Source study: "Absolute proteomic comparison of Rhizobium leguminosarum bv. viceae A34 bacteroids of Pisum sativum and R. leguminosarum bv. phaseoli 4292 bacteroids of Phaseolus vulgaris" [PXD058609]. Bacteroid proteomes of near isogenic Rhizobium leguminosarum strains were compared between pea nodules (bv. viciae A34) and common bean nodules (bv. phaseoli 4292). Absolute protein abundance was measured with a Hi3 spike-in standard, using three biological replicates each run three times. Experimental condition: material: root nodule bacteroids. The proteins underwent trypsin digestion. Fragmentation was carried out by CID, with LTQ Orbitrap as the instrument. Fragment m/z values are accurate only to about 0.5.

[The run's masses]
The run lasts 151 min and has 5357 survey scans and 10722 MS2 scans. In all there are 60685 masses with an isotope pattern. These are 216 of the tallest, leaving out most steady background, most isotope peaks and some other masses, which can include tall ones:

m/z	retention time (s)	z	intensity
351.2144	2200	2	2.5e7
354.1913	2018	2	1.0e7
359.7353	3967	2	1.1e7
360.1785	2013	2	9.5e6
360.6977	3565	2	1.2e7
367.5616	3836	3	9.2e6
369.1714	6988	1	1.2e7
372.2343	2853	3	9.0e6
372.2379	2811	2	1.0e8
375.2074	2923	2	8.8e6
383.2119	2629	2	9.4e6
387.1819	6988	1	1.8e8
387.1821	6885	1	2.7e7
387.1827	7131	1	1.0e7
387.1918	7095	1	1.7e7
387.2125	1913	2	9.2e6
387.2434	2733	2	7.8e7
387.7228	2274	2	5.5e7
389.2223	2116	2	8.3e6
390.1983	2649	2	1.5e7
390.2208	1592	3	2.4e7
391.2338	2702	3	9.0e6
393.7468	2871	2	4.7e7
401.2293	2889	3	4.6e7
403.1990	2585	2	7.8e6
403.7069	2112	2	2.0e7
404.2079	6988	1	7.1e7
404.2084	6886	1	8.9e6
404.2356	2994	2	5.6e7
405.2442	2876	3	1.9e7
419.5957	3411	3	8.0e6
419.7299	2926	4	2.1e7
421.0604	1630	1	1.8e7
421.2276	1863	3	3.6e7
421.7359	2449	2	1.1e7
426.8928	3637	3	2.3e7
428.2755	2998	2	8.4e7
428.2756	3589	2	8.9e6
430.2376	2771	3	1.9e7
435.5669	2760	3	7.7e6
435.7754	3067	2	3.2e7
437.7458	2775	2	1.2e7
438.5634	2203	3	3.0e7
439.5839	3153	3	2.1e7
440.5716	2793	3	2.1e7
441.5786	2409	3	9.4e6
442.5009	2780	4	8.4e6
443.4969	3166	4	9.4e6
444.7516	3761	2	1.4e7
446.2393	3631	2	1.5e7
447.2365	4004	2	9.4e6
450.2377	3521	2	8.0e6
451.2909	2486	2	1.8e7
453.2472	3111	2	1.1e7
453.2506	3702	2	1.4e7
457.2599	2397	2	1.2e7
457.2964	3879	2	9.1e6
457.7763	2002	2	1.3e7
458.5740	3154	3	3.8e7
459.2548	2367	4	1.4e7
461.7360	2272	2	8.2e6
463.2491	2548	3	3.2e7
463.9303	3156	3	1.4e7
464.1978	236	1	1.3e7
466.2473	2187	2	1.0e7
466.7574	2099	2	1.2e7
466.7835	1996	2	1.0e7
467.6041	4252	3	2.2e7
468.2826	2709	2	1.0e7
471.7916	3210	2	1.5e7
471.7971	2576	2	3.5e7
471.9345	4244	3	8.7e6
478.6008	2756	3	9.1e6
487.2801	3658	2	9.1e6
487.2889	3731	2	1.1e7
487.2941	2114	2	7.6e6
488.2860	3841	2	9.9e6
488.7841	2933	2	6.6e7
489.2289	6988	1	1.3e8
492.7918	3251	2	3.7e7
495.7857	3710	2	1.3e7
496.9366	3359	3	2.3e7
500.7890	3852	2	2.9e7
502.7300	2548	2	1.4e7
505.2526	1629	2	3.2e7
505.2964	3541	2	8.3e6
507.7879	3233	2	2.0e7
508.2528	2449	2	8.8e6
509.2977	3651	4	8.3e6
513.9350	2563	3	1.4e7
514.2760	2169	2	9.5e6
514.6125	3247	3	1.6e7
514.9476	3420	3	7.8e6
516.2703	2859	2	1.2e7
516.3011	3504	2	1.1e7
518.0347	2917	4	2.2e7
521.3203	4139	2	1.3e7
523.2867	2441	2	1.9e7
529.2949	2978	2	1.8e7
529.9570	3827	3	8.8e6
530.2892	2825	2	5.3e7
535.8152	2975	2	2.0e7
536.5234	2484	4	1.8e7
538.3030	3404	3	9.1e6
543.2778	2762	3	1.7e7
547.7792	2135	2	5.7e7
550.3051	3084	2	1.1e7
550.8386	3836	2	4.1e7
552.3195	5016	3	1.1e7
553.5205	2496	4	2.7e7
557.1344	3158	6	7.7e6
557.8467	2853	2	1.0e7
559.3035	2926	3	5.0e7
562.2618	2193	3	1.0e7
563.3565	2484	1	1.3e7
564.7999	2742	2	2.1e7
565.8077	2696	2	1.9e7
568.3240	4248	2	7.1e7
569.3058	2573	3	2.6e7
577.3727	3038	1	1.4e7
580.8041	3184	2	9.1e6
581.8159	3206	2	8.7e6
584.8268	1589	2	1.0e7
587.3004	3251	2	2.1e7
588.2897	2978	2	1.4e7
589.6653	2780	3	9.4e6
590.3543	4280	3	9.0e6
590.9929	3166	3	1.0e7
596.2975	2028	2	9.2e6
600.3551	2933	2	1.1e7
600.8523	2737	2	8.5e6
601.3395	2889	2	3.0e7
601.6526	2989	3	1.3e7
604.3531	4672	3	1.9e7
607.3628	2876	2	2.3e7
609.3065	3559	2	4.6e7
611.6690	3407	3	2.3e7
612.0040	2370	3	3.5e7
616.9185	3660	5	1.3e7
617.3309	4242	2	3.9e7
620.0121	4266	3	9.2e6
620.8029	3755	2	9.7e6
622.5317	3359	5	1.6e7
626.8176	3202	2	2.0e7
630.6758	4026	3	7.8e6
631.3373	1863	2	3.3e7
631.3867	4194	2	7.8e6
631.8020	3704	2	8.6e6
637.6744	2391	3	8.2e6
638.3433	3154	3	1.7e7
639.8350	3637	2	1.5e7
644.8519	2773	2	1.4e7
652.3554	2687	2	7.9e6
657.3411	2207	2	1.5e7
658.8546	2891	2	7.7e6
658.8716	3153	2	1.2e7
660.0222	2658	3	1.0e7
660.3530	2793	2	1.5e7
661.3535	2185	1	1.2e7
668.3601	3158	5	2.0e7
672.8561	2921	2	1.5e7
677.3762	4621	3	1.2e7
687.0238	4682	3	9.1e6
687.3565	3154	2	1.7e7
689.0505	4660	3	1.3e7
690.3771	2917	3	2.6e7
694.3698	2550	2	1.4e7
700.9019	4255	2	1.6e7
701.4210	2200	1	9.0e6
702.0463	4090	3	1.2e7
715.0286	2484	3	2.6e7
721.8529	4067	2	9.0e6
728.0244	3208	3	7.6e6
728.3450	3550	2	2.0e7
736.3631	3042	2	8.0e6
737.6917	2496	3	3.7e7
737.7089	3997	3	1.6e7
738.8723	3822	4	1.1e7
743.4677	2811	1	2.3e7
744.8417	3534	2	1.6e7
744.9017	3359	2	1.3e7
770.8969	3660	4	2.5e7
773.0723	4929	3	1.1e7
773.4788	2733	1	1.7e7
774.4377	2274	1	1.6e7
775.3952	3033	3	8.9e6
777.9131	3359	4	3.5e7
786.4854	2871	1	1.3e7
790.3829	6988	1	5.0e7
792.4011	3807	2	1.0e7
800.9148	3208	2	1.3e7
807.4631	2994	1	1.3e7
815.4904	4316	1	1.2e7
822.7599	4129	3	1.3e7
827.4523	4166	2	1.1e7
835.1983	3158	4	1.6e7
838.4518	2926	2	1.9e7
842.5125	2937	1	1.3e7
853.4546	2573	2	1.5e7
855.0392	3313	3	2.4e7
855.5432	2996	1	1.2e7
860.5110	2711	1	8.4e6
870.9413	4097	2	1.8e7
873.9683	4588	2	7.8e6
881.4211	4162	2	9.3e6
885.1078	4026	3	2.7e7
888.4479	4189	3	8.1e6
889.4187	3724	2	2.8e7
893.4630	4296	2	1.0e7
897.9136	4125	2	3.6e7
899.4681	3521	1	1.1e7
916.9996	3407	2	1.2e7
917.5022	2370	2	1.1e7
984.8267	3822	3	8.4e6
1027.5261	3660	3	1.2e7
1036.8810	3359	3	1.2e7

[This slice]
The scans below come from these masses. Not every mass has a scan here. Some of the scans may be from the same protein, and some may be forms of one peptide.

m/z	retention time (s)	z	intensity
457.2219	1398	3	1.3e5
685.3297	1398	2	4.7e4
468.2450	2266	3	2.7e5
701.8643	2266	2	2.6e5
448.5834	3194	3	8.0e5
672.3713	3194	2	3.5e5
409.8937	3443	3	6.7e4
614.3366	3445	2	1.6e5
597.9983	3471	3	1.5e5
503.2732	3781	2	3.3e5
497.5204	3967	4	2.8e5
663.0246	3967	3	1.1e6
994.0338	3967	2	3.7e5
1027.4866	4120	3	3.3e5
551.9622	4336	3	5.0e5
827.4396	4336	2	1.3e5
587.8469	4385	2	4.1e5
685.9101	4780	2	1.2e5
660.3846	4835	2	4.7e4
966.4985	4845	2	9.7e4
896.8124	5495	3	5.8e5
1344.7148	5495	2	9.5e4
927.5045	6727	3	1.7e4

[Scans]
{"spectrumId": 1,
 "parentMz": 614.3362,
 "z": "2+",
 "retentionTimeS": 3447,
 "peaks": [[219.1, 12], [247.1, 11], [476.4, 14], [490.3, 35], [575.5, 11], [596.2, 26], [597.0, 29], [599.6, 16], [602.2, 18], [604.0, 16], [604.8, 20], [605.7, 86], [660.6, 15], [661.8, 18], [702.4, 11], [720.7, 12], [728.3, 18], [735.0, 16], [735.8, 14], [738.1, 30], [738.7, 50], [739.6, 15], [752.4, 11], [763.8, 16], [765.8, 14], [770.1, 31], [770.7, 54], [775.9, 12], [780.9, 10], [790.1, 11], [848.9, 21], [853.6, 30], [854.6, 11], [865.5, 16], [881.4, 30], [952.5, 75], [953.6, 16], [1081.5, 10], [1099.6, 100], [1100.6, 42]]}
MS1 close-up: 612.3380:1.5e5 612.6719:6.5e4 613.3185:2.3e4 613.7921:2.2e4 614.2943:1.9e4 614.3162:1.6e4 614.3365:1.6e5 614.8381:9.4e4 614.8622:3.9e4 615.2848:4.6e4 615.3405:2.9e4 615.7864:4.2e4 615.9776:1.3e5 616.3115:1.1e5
What it could be:
1. KFVDYVLSEK	confident
Source protein: Extracellular solute-binding protein (GUK36_08255, A0A444IKE1)
Interpreted peaks:
y9: 1099.6
precursor-H2O++: 605.7
y8: 952.5
y9 isotope: 1100.6
b4: 490.3
y7: 853.6
y8 isotope: 953.6
b7: 865.5
y4: 476.4
b6: 752.4
y5: 575.5
y7 isotope: 854.6

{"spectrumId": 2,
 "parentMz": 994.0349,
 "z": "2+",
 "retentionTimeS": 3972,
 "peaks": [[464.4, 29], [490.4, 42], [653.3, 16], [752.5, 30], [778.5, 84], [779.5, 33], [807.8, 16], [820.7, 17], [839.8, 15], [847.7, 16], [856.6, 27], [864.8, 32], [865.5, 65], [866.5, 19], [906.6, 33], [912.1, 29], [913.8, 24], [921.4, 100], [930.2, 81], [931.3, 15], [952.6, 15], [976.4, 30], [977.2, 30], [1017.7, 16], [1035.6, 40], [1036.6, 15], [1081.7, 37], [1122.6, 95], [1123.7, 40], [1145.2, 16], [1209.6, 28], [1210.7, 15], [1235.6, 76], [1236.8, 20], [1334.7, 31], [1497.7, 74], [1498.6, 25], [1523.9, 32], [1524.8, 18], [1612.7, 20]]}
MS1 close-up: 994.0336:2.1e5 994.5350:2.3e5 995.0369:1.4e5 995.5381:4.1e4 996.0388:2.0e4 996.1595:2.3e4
Relative to scan 1, this peptide measures about 759.40 Da heavier. Recurring here: scan 1's b4, b6 and b7. Shifted by that mass: scan 1's y4 to 1235.6 (y11 here), y5 to 1334.7 (y12 here), y7 to 1612.7 (y14 here).
What it could be:
1. KFVDYVLSEKGQEGFLK	confident
Source protein: Extracellular solute-binding protein (GUK36_08255, A0A444IKE1)
Interpreted peaks:
b16++ or y16-H2O++: 921.4
y10: 1122.6
y7: 778.5
y16++: 930.2
y11: 1235.6
y13: 1497.7
b7: 865.5
b4: 490.4
y10 isotope: 1123.7
y9: 1035.6
b9: 1081.7
y8: 906.6
y7 isotope: 779.5
b15++: 864.8
b13: 1523.9
y12: 1334.7
b6: 752.5
y4: 464.4
b10: 1209.6
y15++: 856.6
y13 isotope: 1498.6
y14: 1612.7
y11 isotope: 1236.8
b7 isotope: 866.5
b13 isotope: 1524.8
b5: 653.3
y15-H2O++ or b7-H2O: 847.7
y9-H2O: 1017.7
y9 isotope: 1036.6
b8: 952.6
b10 isotope: 1210.7

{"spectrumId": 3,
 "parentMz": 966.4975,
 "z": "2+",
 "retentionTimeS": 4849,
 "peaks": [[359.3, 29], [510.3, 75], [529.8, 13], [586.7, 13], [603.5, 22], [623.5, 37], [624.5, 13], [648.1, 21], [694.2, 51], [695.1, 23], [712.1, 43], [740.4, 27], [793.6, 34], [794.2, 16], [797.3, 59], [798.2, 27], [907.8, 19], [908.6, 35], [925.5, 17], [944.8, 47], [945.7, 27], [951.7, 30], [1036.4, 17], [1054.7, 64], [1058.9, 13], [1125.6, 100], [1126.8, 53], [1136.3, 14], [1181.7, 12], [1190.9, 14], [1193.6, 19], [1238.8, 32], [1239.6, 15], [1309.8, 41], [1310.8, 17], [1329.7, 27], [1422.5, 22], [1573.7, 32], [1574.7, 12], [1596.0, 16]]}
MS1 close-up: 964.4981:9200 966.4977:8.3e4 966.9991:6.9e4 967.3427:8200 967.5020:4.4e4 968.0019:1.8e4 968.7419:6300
What it could be:
1. [-17.0265]-QLLGDLALAEQGHEDIAR	confident
Source protein: Rubrerythrin family protein (CUJ84_Chr005059, A0A2K9ZAU6)
Interpreted peaks:
y10: 1125.6
b5: 510.3
y9: 1054.7
y7: 797.3
b7: 694.2
y13++: 712.1
y12: 1309.8
b6: 623.5
y11: 1238.8
b15: 1573.7
y3: 359.3
b13: 1329.7
y6: 740.4
b7 isotope: 695.1
y5: 603.5
y13: 1422.5
y8: 925.5
y9-H2O: 1036.4
y12 isotope: 1310.8
y11 isotope: 1239.6
b6 isotope: 624.5
b15 isotope: 1574.7

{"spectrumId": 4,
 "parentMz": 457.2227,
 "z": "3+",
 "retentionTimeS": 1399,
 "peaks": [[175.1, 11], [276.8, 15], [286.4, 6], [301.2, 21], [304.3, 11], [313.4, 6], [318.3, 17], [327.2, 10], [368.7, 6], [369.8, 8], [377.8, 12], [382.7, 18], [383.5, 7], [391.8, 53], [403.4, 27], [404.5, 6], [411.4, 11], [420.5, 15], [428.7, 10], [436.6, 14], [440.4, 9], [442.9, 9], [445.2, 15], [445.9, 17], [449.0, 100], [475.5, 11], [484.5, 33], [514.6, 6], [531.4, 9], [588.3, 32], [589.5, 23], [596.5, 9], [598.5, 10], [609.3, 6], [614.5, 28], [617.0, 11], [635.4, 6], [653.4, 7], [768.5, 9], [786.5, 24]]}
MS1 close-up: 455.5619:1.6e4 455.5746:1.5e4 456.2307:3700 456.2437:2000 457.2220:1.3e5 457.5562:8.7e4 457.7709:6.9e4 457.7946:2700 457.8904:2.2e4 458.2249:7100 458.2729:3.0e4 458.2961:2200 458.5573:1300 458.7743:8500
What it could be:
1. HREETEGQVER	confident
Source protein: Uncharacterized protein (A4U53_30990, A0A179BFL7)
Interpreted peaks:
b6++: 391.8
b8++: 484.5
y5: 588.3
y3: 403.4
b6-H2O++: 382.7
b5-H2O++: 318.3
b4++: 276.8
b7++: 420.5
y10++: 617.0
y2: 304.3
b7-H2O++: 411.4
b8-H2O++: 475.5
y1: 175.1
b5++: 327.2
b10++: 598.5
y4: 531.4
b5: 653.4
y3 isotope: 404.5
b5-H2O: 635.4

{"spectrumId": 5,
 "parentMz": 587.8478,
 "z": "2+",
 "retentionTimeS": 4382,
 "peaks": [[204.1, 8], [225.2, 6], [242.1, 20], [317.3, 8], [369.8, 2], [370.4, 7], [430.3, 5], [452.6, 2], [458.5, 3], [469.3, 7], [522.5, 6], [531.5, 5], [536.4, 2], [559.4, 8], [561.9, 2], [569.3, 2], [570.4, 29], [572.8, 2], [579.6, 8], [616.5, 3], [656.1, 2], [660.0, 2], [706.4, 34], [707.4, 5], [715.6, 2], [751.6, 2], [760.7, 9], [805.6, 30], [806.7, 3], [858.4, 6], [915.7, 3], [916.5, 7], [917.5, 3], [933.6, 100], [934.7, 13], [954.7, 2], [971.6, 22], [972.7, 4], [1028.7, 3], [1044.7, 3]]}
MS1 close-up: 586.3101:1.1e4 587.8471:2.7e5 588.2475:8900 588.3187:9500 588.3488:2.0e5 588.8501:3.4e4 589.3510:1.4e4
What it could be:
1. LQQVFELIGK	confident
Source protein: Uncharacterized protein (A4U53_30990, A0A179BFL7)
Interpreted peaks:
y8: 933.6
y6: 706.4
y7: 805.6
b8: 971.6
b2: 242.1
y8 isotope: 934.7
y2: 204.1
y5: 559.4
y3: 317.3
y8-NH3: 916.5
b4: 469.3
y9-H2O++: 522.5
b2-NH3: 225.2
b7: 858.4
y9++: 531.5
y4: 430.3
y6 isotope: 707.4
b8 isotope: 972.7
y8-H2O: 915.7
y8-H2O++: 458.5
y7 isotope: 806.7
b5: 616.5
b9: 1028.7
y8-NH3 isotope: 917.5
y9-NH3: 1044.7

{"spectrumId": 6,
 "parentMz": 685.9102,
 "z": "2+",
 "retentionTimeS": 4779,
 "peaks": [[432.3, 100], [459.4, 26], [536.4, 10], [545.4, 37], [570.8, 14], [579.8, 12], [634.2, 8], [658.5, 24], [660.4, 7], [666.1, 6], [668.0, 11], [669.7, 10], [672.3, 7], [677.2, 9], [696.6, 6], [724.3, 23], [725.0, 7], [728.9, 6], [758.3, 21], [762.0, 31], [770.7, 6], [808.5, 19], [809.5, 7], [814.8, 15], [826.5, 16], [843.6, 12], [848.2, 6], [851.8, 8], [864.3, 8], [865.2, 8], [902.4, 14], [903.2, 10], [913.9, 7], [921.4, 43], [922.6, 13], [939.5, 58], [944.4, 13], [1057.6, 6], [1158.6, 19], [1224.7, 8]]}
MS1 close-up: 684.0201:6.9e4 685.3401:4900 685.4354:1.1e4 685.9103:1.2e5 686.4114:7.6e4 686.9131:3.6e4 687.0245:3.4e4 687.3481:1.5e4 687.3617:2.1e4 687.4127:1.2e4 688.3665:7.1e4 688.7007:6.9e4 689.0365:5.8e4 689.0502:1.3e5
What it could be:
1. VITLTNALLPGMK	confident
Source protein: 3-oxoacyl-ACP reductase (A4A59_29410, A0A154IBJ1)
Interpreted peaks:
y4: 432.3
b9: 939.5
y5: 545.4
y6: 658.5
y11: 1158.6
b8-H2O: 808.5
b8: 826.5
y11-H2O++: 570.8
y9: 944.4
y11++: 579.8
y8: 843.6
precursor-H2O++: 677.2
b12: 1224.7
y10: 1057.6
b7-NH3: 696.6

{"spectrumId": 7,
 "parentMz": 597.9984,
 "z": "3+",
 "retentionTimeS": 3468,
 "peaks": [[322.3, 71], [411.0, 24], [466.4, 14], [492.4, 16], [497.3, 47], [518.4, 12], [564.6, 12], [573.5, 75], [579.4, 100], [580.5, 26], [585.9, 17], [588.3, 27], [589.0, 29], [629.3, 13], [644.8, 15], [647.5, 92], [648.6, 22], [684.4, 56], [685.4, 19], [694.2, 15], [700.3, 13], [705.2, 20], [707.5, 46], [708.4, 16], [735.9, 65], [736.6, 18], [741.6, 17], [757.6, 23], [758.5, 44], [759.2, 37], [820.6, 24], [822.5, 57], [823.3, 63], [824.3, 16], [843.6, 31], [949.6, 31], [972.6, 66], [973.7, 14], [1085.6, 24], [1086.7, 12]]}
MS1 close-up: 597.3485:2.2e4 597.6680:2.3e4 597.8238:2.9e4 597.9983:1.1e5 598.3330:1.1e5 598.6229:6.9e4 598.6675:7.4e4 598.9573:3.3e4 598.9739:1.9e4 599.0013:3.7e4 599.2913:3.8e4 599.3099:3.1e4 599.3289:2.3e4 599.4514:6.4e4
What it could be:
1. RVVYEPVELKQEFR	confident
Source protein: NADH-quinone oxidoreductase subunit C (nuoC, B5ZYL4)
Interpreted peaks:
y4: 579.4
b5: 647.5
y9++: 573.5
y2: 322.3
b8: 972.6
b12++: 735.9
y5: 707.5
b7: 843.6
y7: 949.6
y4 isotope: 580.5
y6: 820.6
y6++: 411.0
b9: 1085.6
b5 isotope: 648.6
y5 isotope: 708.4
b8 isotope: 973.7
y7-H2O++: 466.4
b4: 518.4
b9 isotope: 1086.7
y9-H2O++: 564.6

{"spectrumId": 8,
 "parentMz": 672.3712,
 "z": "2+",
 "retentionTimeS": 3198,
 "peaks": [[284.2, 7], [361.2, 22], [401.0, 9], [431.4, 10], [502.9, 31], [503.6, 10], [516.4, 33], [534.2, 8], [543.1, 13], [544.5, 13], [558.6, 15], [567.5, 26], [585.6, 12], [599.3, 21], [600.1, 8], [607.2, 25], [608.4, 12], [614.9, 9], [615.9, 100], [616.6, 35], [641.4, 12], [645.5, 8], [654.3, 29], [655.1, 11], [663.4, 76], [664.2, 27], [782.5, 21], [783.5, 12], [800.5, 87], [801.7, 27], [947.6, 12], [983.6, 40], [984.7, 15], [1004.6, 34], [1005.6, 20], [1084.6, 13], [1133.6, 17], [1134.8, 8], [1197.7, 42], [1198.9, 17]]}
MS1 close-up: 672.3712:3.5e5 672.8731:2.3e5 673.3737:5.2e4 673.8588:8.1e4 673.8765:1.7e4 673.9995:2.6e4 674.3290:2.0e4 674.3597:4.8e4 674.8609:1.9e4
What it could be:
1. LPEGFPARDTIK	confident
Source protein: Extracellular solute-binding protein (GUK36_08255, A0A444IKE1)
Interpreted peaks:
y11++: 615.9
y7: 800.5
precursor-H2O++: 663.4
b11: 1197.7
b9: 983.6
y9: 1004.6
a5: 516.4
y9++: 502.9
y7 isotope: 801.7
y10++: 567.5
y3: 361.2
y7-H2O: 782.5
b11++: 599.3
y9 isotope: 1005.6
y10: 1133.6
b11 isotope: 1198.9
b9 isotope: 984.7
b10: 1084.6
b5: 544.5
b6: 641.4
y8: 947.6
y7-H2O isotope: 783.5
y7++: 401.0
y10 isotope: 1134.8

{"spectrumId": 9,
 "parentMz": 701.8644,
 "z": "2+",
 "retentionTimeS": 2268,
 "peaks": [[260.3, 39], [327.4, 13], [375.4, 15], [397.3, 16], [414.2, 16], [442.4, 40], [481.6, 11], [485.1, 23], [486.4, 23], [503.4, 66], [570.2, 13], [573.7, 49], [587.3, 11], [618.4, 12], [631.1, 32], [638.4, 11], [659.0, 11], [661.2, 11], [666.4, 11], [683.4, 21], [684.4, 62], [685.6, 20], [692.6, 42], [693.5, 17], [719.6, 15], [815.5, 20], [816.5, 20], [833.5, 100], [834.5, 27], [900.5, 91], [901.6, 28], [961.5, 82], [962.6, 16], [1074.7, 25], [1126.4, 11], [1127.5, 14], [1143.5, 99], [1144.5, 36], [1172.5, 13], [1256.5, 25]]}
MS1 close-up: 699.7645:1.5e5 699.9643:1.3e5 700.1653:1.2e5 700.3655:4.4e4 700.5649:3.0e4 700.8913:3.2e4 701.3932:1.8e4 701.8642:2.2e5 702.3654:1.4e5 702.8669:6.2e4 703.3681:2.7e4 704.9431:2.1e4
What it could be:
1. AADALKNTDQDLK	confident
Source protein: Extracellular solute-binding protein (GUK36_08255, A0A444IKE1)
Interpreted peaks:
y7: 833.5
b11: 1143.5
b9: 900.5
y8: 961.5
y4: 503.4
b7: 684.4
y10++: 573.7
precursor-H2O++: 692.6
b5: 442.4
y2: 260.3
b11 isotope: 1144.5
y11++: 631.1
b9 isotope: 901.6
y7 isotope: 834.5
y9: 1074.7
y7-H2O: 815.5
b7 isotope: 685.6
y8 isotope: 962.6
a5: 414.2
y3: 375.4
y6: 719.6
y5: 618.4
b7-H2O or y12++: 666.4
y8++: 481.6

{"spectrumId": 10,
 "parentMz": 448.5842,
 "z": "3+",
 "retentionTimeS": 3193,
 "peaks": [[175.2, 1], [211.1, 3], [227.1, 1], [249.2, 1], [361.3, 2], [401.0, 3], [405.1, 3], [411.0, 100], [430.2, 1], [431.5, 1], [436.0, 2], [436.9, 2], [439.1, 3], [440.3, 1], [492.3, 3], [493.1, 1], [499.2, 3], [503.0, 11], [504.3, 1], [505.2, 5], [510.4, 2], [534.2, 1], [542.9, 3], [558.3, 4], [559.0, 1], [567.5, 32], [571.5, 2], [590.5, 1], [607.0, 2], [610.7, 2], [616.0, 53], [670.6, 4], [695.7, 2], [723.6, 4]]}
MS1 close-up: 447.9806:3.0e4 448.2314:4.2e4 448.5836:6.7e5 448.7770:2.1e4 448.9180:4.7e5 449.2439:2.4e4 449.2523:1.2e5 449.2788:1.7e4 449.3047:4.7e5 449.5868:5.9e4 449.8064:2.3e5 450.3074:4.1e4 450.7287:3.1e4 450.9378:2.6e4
The same neutral mass as scan 8, at another charge and at about the same time. The peaks in common include that scan's y3, y7++, y9++, y10++ and y11++.
What it could be:
1. LPEGFPARDTIK	confident
Source protein: Extracellular solute-binding protein (GUK36_08255, A0A444IKE1)
Interpreted peaks:
y11+++: 411.0
y11++: 616.0
y10++: 567.5
y9++: 503.0
y10-H2O++: 558.3
b10++: 542.9
b2: 211.1
b9++: 492.3
y7++: 401.0
y3: 361.3

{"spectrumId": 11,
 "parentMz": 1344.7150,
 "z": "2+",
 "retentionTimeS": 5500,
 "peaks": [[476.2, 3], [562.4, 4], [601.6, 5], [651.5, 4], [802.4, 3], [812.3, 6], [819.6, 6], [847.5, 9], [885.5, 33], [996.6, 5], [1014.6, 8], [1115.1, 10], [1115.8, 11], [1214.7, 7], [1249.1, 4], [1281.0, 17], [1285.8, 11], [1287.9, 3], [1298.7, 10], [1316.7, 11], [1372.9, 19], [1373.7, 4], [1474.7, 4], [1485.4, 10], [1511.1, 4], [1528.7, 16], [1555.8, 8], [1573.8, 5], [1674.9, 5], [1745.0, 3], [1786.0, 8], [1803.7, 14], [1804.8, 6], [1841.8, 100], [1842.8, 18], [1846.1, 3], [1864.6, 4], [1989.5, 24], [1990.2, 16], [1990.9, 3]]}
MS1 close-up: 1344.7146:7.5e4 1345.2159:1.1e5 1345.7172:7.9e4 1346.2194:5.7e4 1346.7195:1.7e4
What it could be:
1. GAPVEFVFPSEGVSAVTEPVGILASTK	probable
Source protein: Extracellular solute-binding protein (GUK36_08255, A0A444IKE1)
Interpreted peaks:
y19: 1841.8
y9: 885.5
y14: 1372.9
y19 isotope: 1842.8
y25++: 1281.0
y16: 1528.7
b18: 1803.7
b13: 1316.7
y13: 1285.8
y11: 1115.8
b13-H2O: 1298.7
b8: 847.5
b16-H2O: 1555.8
y10: 1014.6
b18-H2O: 1786.0
y12: 1214.7
b18 isotope: 1804.8
a8: 819.6
y10-H2O: 996.6
b17: 1674.9
b6: 601.6
b16: 1573.8
y16-H2O: 1511.1
b15: 1474.7
y18: 1745.0

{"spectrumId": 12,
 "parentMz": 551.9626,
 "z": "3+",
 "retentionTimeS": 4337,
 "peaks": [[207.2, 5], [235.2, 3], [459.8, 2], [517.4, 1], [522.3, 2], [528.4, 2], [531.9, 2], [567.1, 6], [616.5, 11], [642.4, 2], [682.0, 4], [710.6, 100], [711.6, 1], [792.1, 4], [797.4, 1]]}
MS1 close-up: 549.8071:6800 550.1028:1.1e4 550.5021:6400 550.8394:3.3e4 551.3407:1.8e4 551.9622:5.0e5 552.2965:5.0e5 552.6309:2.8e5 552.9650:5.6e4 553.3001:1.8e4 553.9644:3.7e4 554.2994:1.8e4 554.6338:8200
What it could be:
1. AYGMVVDYLPIREK	confident
Source protein: Extracellular solute-binding protein (GUK36_08255, A0A444IKE1)
Interpreted peaks:
y12++: 710.6
y10++: 616.5
y9++: 567.1
a2: 207.2
y11++: 682.0
y13++: 792.1
b2: 235.2
b5: 522.3

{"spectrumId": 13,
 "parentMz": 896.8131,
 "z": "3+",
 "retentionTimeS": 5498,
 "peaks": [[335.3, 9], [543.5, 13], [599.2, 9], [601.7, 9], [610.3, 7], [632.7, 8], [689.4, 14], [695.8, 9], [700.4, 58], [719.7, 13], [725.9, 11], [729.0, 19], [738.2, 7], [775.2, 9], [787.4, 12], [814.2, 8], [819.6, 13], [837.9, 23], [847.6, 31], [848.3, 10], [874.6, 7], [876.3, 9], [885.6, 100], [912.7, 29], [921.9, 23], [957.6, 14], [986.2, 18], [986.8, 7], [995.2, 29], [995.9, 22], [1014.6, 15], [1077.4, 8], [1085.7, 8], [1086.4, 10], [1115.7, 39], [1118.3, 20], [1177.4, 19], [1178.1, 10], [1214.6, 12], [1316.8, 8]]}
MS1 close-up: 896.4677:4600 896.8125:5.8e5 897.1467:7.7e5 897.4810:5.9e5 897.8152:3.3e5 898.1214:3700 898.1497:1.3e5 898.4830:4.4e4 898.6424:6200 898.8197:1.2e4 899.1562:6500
Same neutral mass as scan 11, at another charge and at about the same time. Shared peaks include scan 11's b8, y9, y10, y11 and y12.
What it could be:
1. GAPVEFVFPSEGVSAVTEPVGILASTK	probable
Source protein: Extracellular solute-binding protein (GUK36_08255, A0A444IKE1)
Interpreted peaks:
y9: 885.6
b7: 700.4
y11: 1115.7
b8: 847.6
y20++: 995.2
y19-H2O++: 912.7
y19++: 921.9
b17++: 837.9
y22++: 1118.3
b15-H2O++: 729.0
b24++: 1177.4
y20-H2O++: 986.2
y10: 1014.6
y7: 689.4
y12: 1214.6
b16++: 787.4
y3: 335.3
b22++: 1085.7
b15++: 738.2

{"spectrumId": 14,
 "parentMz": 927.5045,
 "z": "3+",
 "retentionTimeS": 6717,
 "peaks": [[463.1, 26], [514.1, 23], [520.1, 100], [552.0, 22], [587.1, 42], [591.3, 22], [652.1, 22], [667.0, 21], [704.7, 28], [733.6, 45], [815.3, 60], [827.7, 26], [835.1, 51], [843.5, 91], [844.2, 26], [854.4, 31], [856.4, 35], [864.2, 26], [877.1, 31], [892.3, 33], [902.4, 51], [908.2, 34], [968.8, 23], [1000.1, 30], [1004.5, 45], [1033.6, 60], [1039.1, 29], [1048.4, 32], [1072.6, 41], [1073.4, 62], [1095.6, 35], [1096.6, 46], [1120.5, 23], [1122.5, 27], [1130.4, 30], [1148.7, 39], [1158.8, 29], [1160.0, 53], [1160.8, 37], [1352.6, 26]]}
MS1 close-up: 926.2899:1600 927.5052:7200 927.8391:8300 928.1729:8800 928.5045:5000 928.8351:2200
What it could be:
1. ITPGDTAVVLGAGPIGTMVAIAALAGGC[+57.0215]AR	probable
Source protein: Sulfurtransferase (A4A59_33720, A0A154I8L8)
Interpreted peaks:
y5: 520.1
y18++: 843.5
y17++: 815.3
b26++: 1160.0
b12 or b24++: 1095.6
b9: 854.4
b23++: 1039.1
b25-H2O++ or b25-NH3++: 1122.5
y4: 463.1
y6: 591.3

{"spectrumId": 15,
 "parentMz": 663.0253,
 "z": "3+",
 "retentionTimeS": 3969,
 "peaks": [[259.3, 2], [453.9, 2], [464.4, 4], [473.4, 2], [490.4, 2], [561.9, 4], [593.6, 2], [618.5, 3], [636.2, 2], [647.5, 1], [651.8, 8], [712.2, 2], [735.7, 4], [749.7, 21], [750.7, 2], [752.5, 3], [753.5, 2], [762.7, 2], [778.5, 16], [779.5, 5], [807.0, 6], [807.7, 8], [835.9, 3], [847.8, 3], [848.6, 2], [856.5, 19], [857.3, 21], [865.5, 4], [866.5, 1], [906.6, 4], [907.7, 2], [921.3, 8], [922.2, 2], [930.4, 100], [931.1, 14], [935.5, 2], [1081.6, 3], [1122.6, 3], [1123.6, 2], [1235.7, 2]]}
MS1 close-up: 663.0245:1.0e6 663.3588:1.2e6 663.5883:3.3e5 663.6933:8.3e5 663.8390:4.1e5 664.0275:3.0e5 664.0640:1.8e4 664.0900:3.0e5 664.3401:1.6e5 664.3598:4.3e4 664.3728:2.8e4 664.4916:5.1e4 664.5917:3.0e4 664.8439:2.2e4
Same neutral mass as scan 2, at another charge and at about the same time. The peaks in common include scan 2's b9, y4, y7, y8, y10, y11, y15++ and y16++.
What it could be:
1. KFVDYVLSEKGQEGFLK	confident
Source protein: Extracellular solute-binding protein (GUK36_08255, A0A444IKE1)
Interpreted peaks:
y16++: 930.4
y13++: 749.7
y15++: 856.5
y7: 778.5
y14++: 807.0
y7 isotope: 779.5
b7: 865.5
y4: 464.4
y8: 906.6
y10++: 561.9
b6: 752.5
y10: 1122.6
b9: 1081.6
y11++: 618.5
b4: 490.4
y11: 1235.7
y8++: 453.9
b13++: 762.7
y8 isotope: 907.7
y10 isotope: 1123.6
b6 isotope: 753.5
b7 isotope: 866.5

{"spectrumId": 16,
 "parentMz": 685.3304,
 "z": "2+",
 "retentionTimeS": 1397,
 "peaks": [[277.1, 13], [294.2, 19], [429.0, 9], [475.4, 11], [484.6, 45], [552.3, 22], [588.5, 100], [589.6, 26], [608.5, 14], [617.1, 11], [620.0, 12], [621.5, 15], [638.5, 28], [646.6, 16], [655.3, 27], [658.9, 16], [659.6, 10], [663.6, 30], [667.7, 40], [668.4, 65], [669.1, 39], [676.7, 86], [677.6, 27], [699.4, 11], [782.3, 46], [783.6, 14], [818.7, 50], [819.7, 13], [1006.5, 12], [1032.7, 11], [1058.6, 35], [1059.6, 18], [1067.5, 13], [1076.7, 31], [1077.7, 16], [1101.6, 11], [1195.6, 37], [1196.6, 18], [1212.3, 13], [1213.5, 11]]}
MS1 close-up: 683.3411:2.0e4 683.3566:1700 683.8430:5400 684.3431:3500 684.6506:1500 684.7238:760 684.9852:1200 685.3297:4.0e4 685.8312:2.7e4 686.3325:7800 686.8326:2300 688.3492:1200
Same neutral mass as scan 4, at another charge and at about the same time. The peaks in common include that scan's b8++, y5 and y10++.
What it could be:
1. HREETEGQVER	confident
Source protein: Uncharacterized protein (A4U53_30990, A0A179BFL7)
Interpreted peaks:
y5: 588.5
precursor-H2O++: 676.7
y7: 818.7
b6: 782.3
b8++: 484.6
b10: 1195.6
y9: 1076.7
y5 isotope: 589.6
b4: 552.3
b2: 294.2
b10 isotope: 1196.6
y9 isotope: 1077.7
b2-NH3: 277.1
y7 isotope: 819.7
y6-H2O: 699.4
y10++: 617.1

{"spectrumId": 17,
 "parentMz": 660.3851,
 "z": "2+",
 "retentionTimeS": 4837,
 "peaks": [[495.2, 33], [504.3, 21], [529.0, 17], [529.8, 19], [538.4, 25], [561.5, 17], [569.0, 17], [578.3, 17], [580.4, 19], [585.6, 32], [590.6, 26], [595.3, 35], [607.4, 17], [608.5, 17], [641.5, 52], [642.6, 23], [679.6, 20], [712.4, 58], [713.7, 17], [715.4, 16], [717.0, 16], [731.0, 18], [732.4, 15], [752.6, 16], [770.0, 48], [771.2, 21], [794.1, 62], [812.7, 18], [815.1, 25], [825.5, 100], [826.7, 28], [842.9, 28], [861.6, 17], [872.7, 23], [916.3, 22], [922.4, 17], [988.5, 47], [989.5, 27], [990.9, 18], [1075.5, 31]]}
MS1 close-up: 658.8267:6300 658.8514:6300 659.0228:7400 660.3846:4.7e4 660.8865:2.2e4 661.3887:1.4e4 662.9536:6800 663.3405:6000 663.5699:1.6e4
What it could be:
1. LKQEAAAIYSLL	confident
Source protein: Isocitrate lyase/phosphoenolpyruvate mutase family protein (ELI19_00375, A0ABD7PMD7)
Interpreted peaks:
b8: 825.5
b7: 712.4
b6: 641.5
b9: 988.5
y4: 495.2
b10: 1075.5
b8 isotope: 826.7
b9 isotope: 989.5
b6 isotope: 642.6
y6: 679.6
y5: 608.5
y7-H2O: 732.4

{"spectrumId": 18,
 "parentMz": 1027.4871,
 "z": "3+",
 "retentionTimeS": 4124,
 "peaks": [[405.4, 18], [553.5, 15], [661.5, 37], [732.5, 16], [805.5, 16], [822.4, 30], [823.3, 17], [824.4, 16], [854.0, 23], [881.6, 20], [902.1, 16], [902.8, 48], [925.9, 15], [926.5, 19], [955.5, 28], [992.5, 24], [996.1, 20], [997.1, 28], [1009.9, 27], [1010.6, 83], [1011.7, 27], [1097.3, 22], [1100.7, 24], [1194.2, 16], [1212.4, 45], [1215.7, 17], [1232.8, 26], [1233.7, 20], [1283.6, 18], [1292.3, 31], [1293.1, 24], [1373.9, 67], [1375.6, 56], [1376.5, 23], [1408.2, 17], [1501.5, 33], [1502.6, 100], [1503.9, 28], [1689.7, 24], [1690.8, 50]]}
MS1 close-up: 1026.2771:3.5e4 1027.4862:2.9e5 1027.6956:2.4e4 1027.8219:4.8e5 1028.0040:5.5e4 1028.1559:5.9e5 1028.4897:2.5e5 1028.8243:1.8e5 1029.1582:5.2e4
What it could be:
1. LLAYKSPEAAQYDAALYDTDGYYYSTK	probable
Source protein: Extracellular solute-binding protein (GUK36_08255, A0A444IKE1)
Interpreted peaks:
b24++: 1373.9
y11: 1375.6
b8: 902.8
y10: 1212.4
y5: 661.5
b23++: 1292.3
b18++: 992.5
b20++: 1100.7
y11 isotope: 1376.5
y9: 1097.3
y7: 881.6
b23-NH3++ or b23-H2O++: 1283.6
b25-H2O++: 1408.2
y21-H2O++: 1194.2

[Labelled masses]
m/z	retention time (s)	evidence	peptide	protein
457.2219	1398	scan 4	HREETEGQVER	Uncharacterized protein (A0A179BFL7)
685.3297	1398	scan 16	HREETEGQVER	Uncharacterized protein (A0A179BFL7)
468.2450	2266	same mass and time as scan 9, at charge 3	AADALKNTDQDLK	Extracellular solute-binding protein (A0A444IKE1)
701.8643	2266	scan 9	AADALKNTDQDLK	Extracellular solute-binding protein (A0A444IKE1)
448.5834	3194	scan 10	LPEGFPARDTIK	Extracellular solute-binding protein (A0A444IKE1)
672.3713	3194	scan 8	LPEGFPARDTIK	Extracellular solute-binding protein (A0A444IKE1)
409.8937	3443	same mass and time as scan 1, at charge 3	KFVDYVLSEK	Extracellular solute-binding protein (A0A444IKE1)
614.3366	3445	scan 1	KFVDYVLSEK	Extracellular solute-binding protein (A0A444IKE1)
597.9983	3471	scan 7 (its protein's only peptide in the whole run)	RVVYEPVELKQEFR	nuoC (rests on one peptide)
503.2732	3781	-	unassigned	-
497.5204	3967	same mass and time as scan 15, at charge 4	KFVDYVLSEKGQEGFLK	Extracellular solute-binding protein (A0A444IKE1)
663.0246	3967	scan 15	KFVDYVLSEKGQEGFLK	Extracellular solute-binding protein (A0A444IKE1)
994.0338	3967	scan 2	KFVDYVLSEKGQEGFLK	Extracellular solute-binding protein (A0A444IKE1)
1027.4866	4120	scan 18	LLAYKSPEAAQYDAALYDTDGYYYSTK	Extracellular solute-binding protein (A0A444IKE1)
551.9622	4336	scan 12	AYGMVVDYLPIREK	Extracellular solute-binding protein (A0A444IKE1)
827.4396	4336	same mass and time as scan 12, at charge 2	AYGMVVDYLPIREK	Extracellular solute-binding protein (A0A444IKE1)
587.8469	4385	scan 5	LQQVFELIGK	Uncharacterized protein (A0A179BFL7)
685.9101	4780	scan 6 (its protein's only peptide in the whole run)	VITLTNALLPGMK	3-oxoacyl-ACP reductase (A0A154IBJ1) (rests on one peptide)
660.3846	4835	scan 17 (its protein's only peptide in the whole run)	LKQEAAAIYSLL	Isocitrate lyase/phosphoenolpyruvate mutase family protein (A0ABD7PMD7) (rests on one peptide)
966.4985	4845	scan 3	[-17.0265]-QLLGDLALAEQGHEDIAR	Rubrerythrin family protein (A0A2K9ZAU6)
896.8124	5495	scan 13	GAPVEFVFPSEGVSAVTEPVGILASTK	Extracellular solute-binding protein (A0A444IKE1)
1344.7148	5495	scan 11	GAPVEFVFPSEGVSAVTEPVGILASTK	Extracellular solute-binding protein (A0A444IKE1)
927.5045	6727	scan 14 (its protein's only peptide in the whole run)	ITPGDTAVVLGAGPIGTMVAIAALAGGC[+57.0215]AR	Sulfurtransferase (A0A154I8L8) (rests on one peptide)

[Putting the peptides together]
- Scans 1, 2, 8, 9, 10, 11, 12, 13, 15 and 18: 7 peptides of Extracellular solute-binding protein (GUK36_08255, A0A444IKE1). These scans cover residues 97-123, 210-223, 226-252, 259-275, 287-298 and 304-316 of its 325 residues.
- Scans 4, 5 and 16: 2 peptides of Uncharacterized protein (A4U53_30990, A0A179BFL7). These scans cover residues 48-68 of its 165 residues.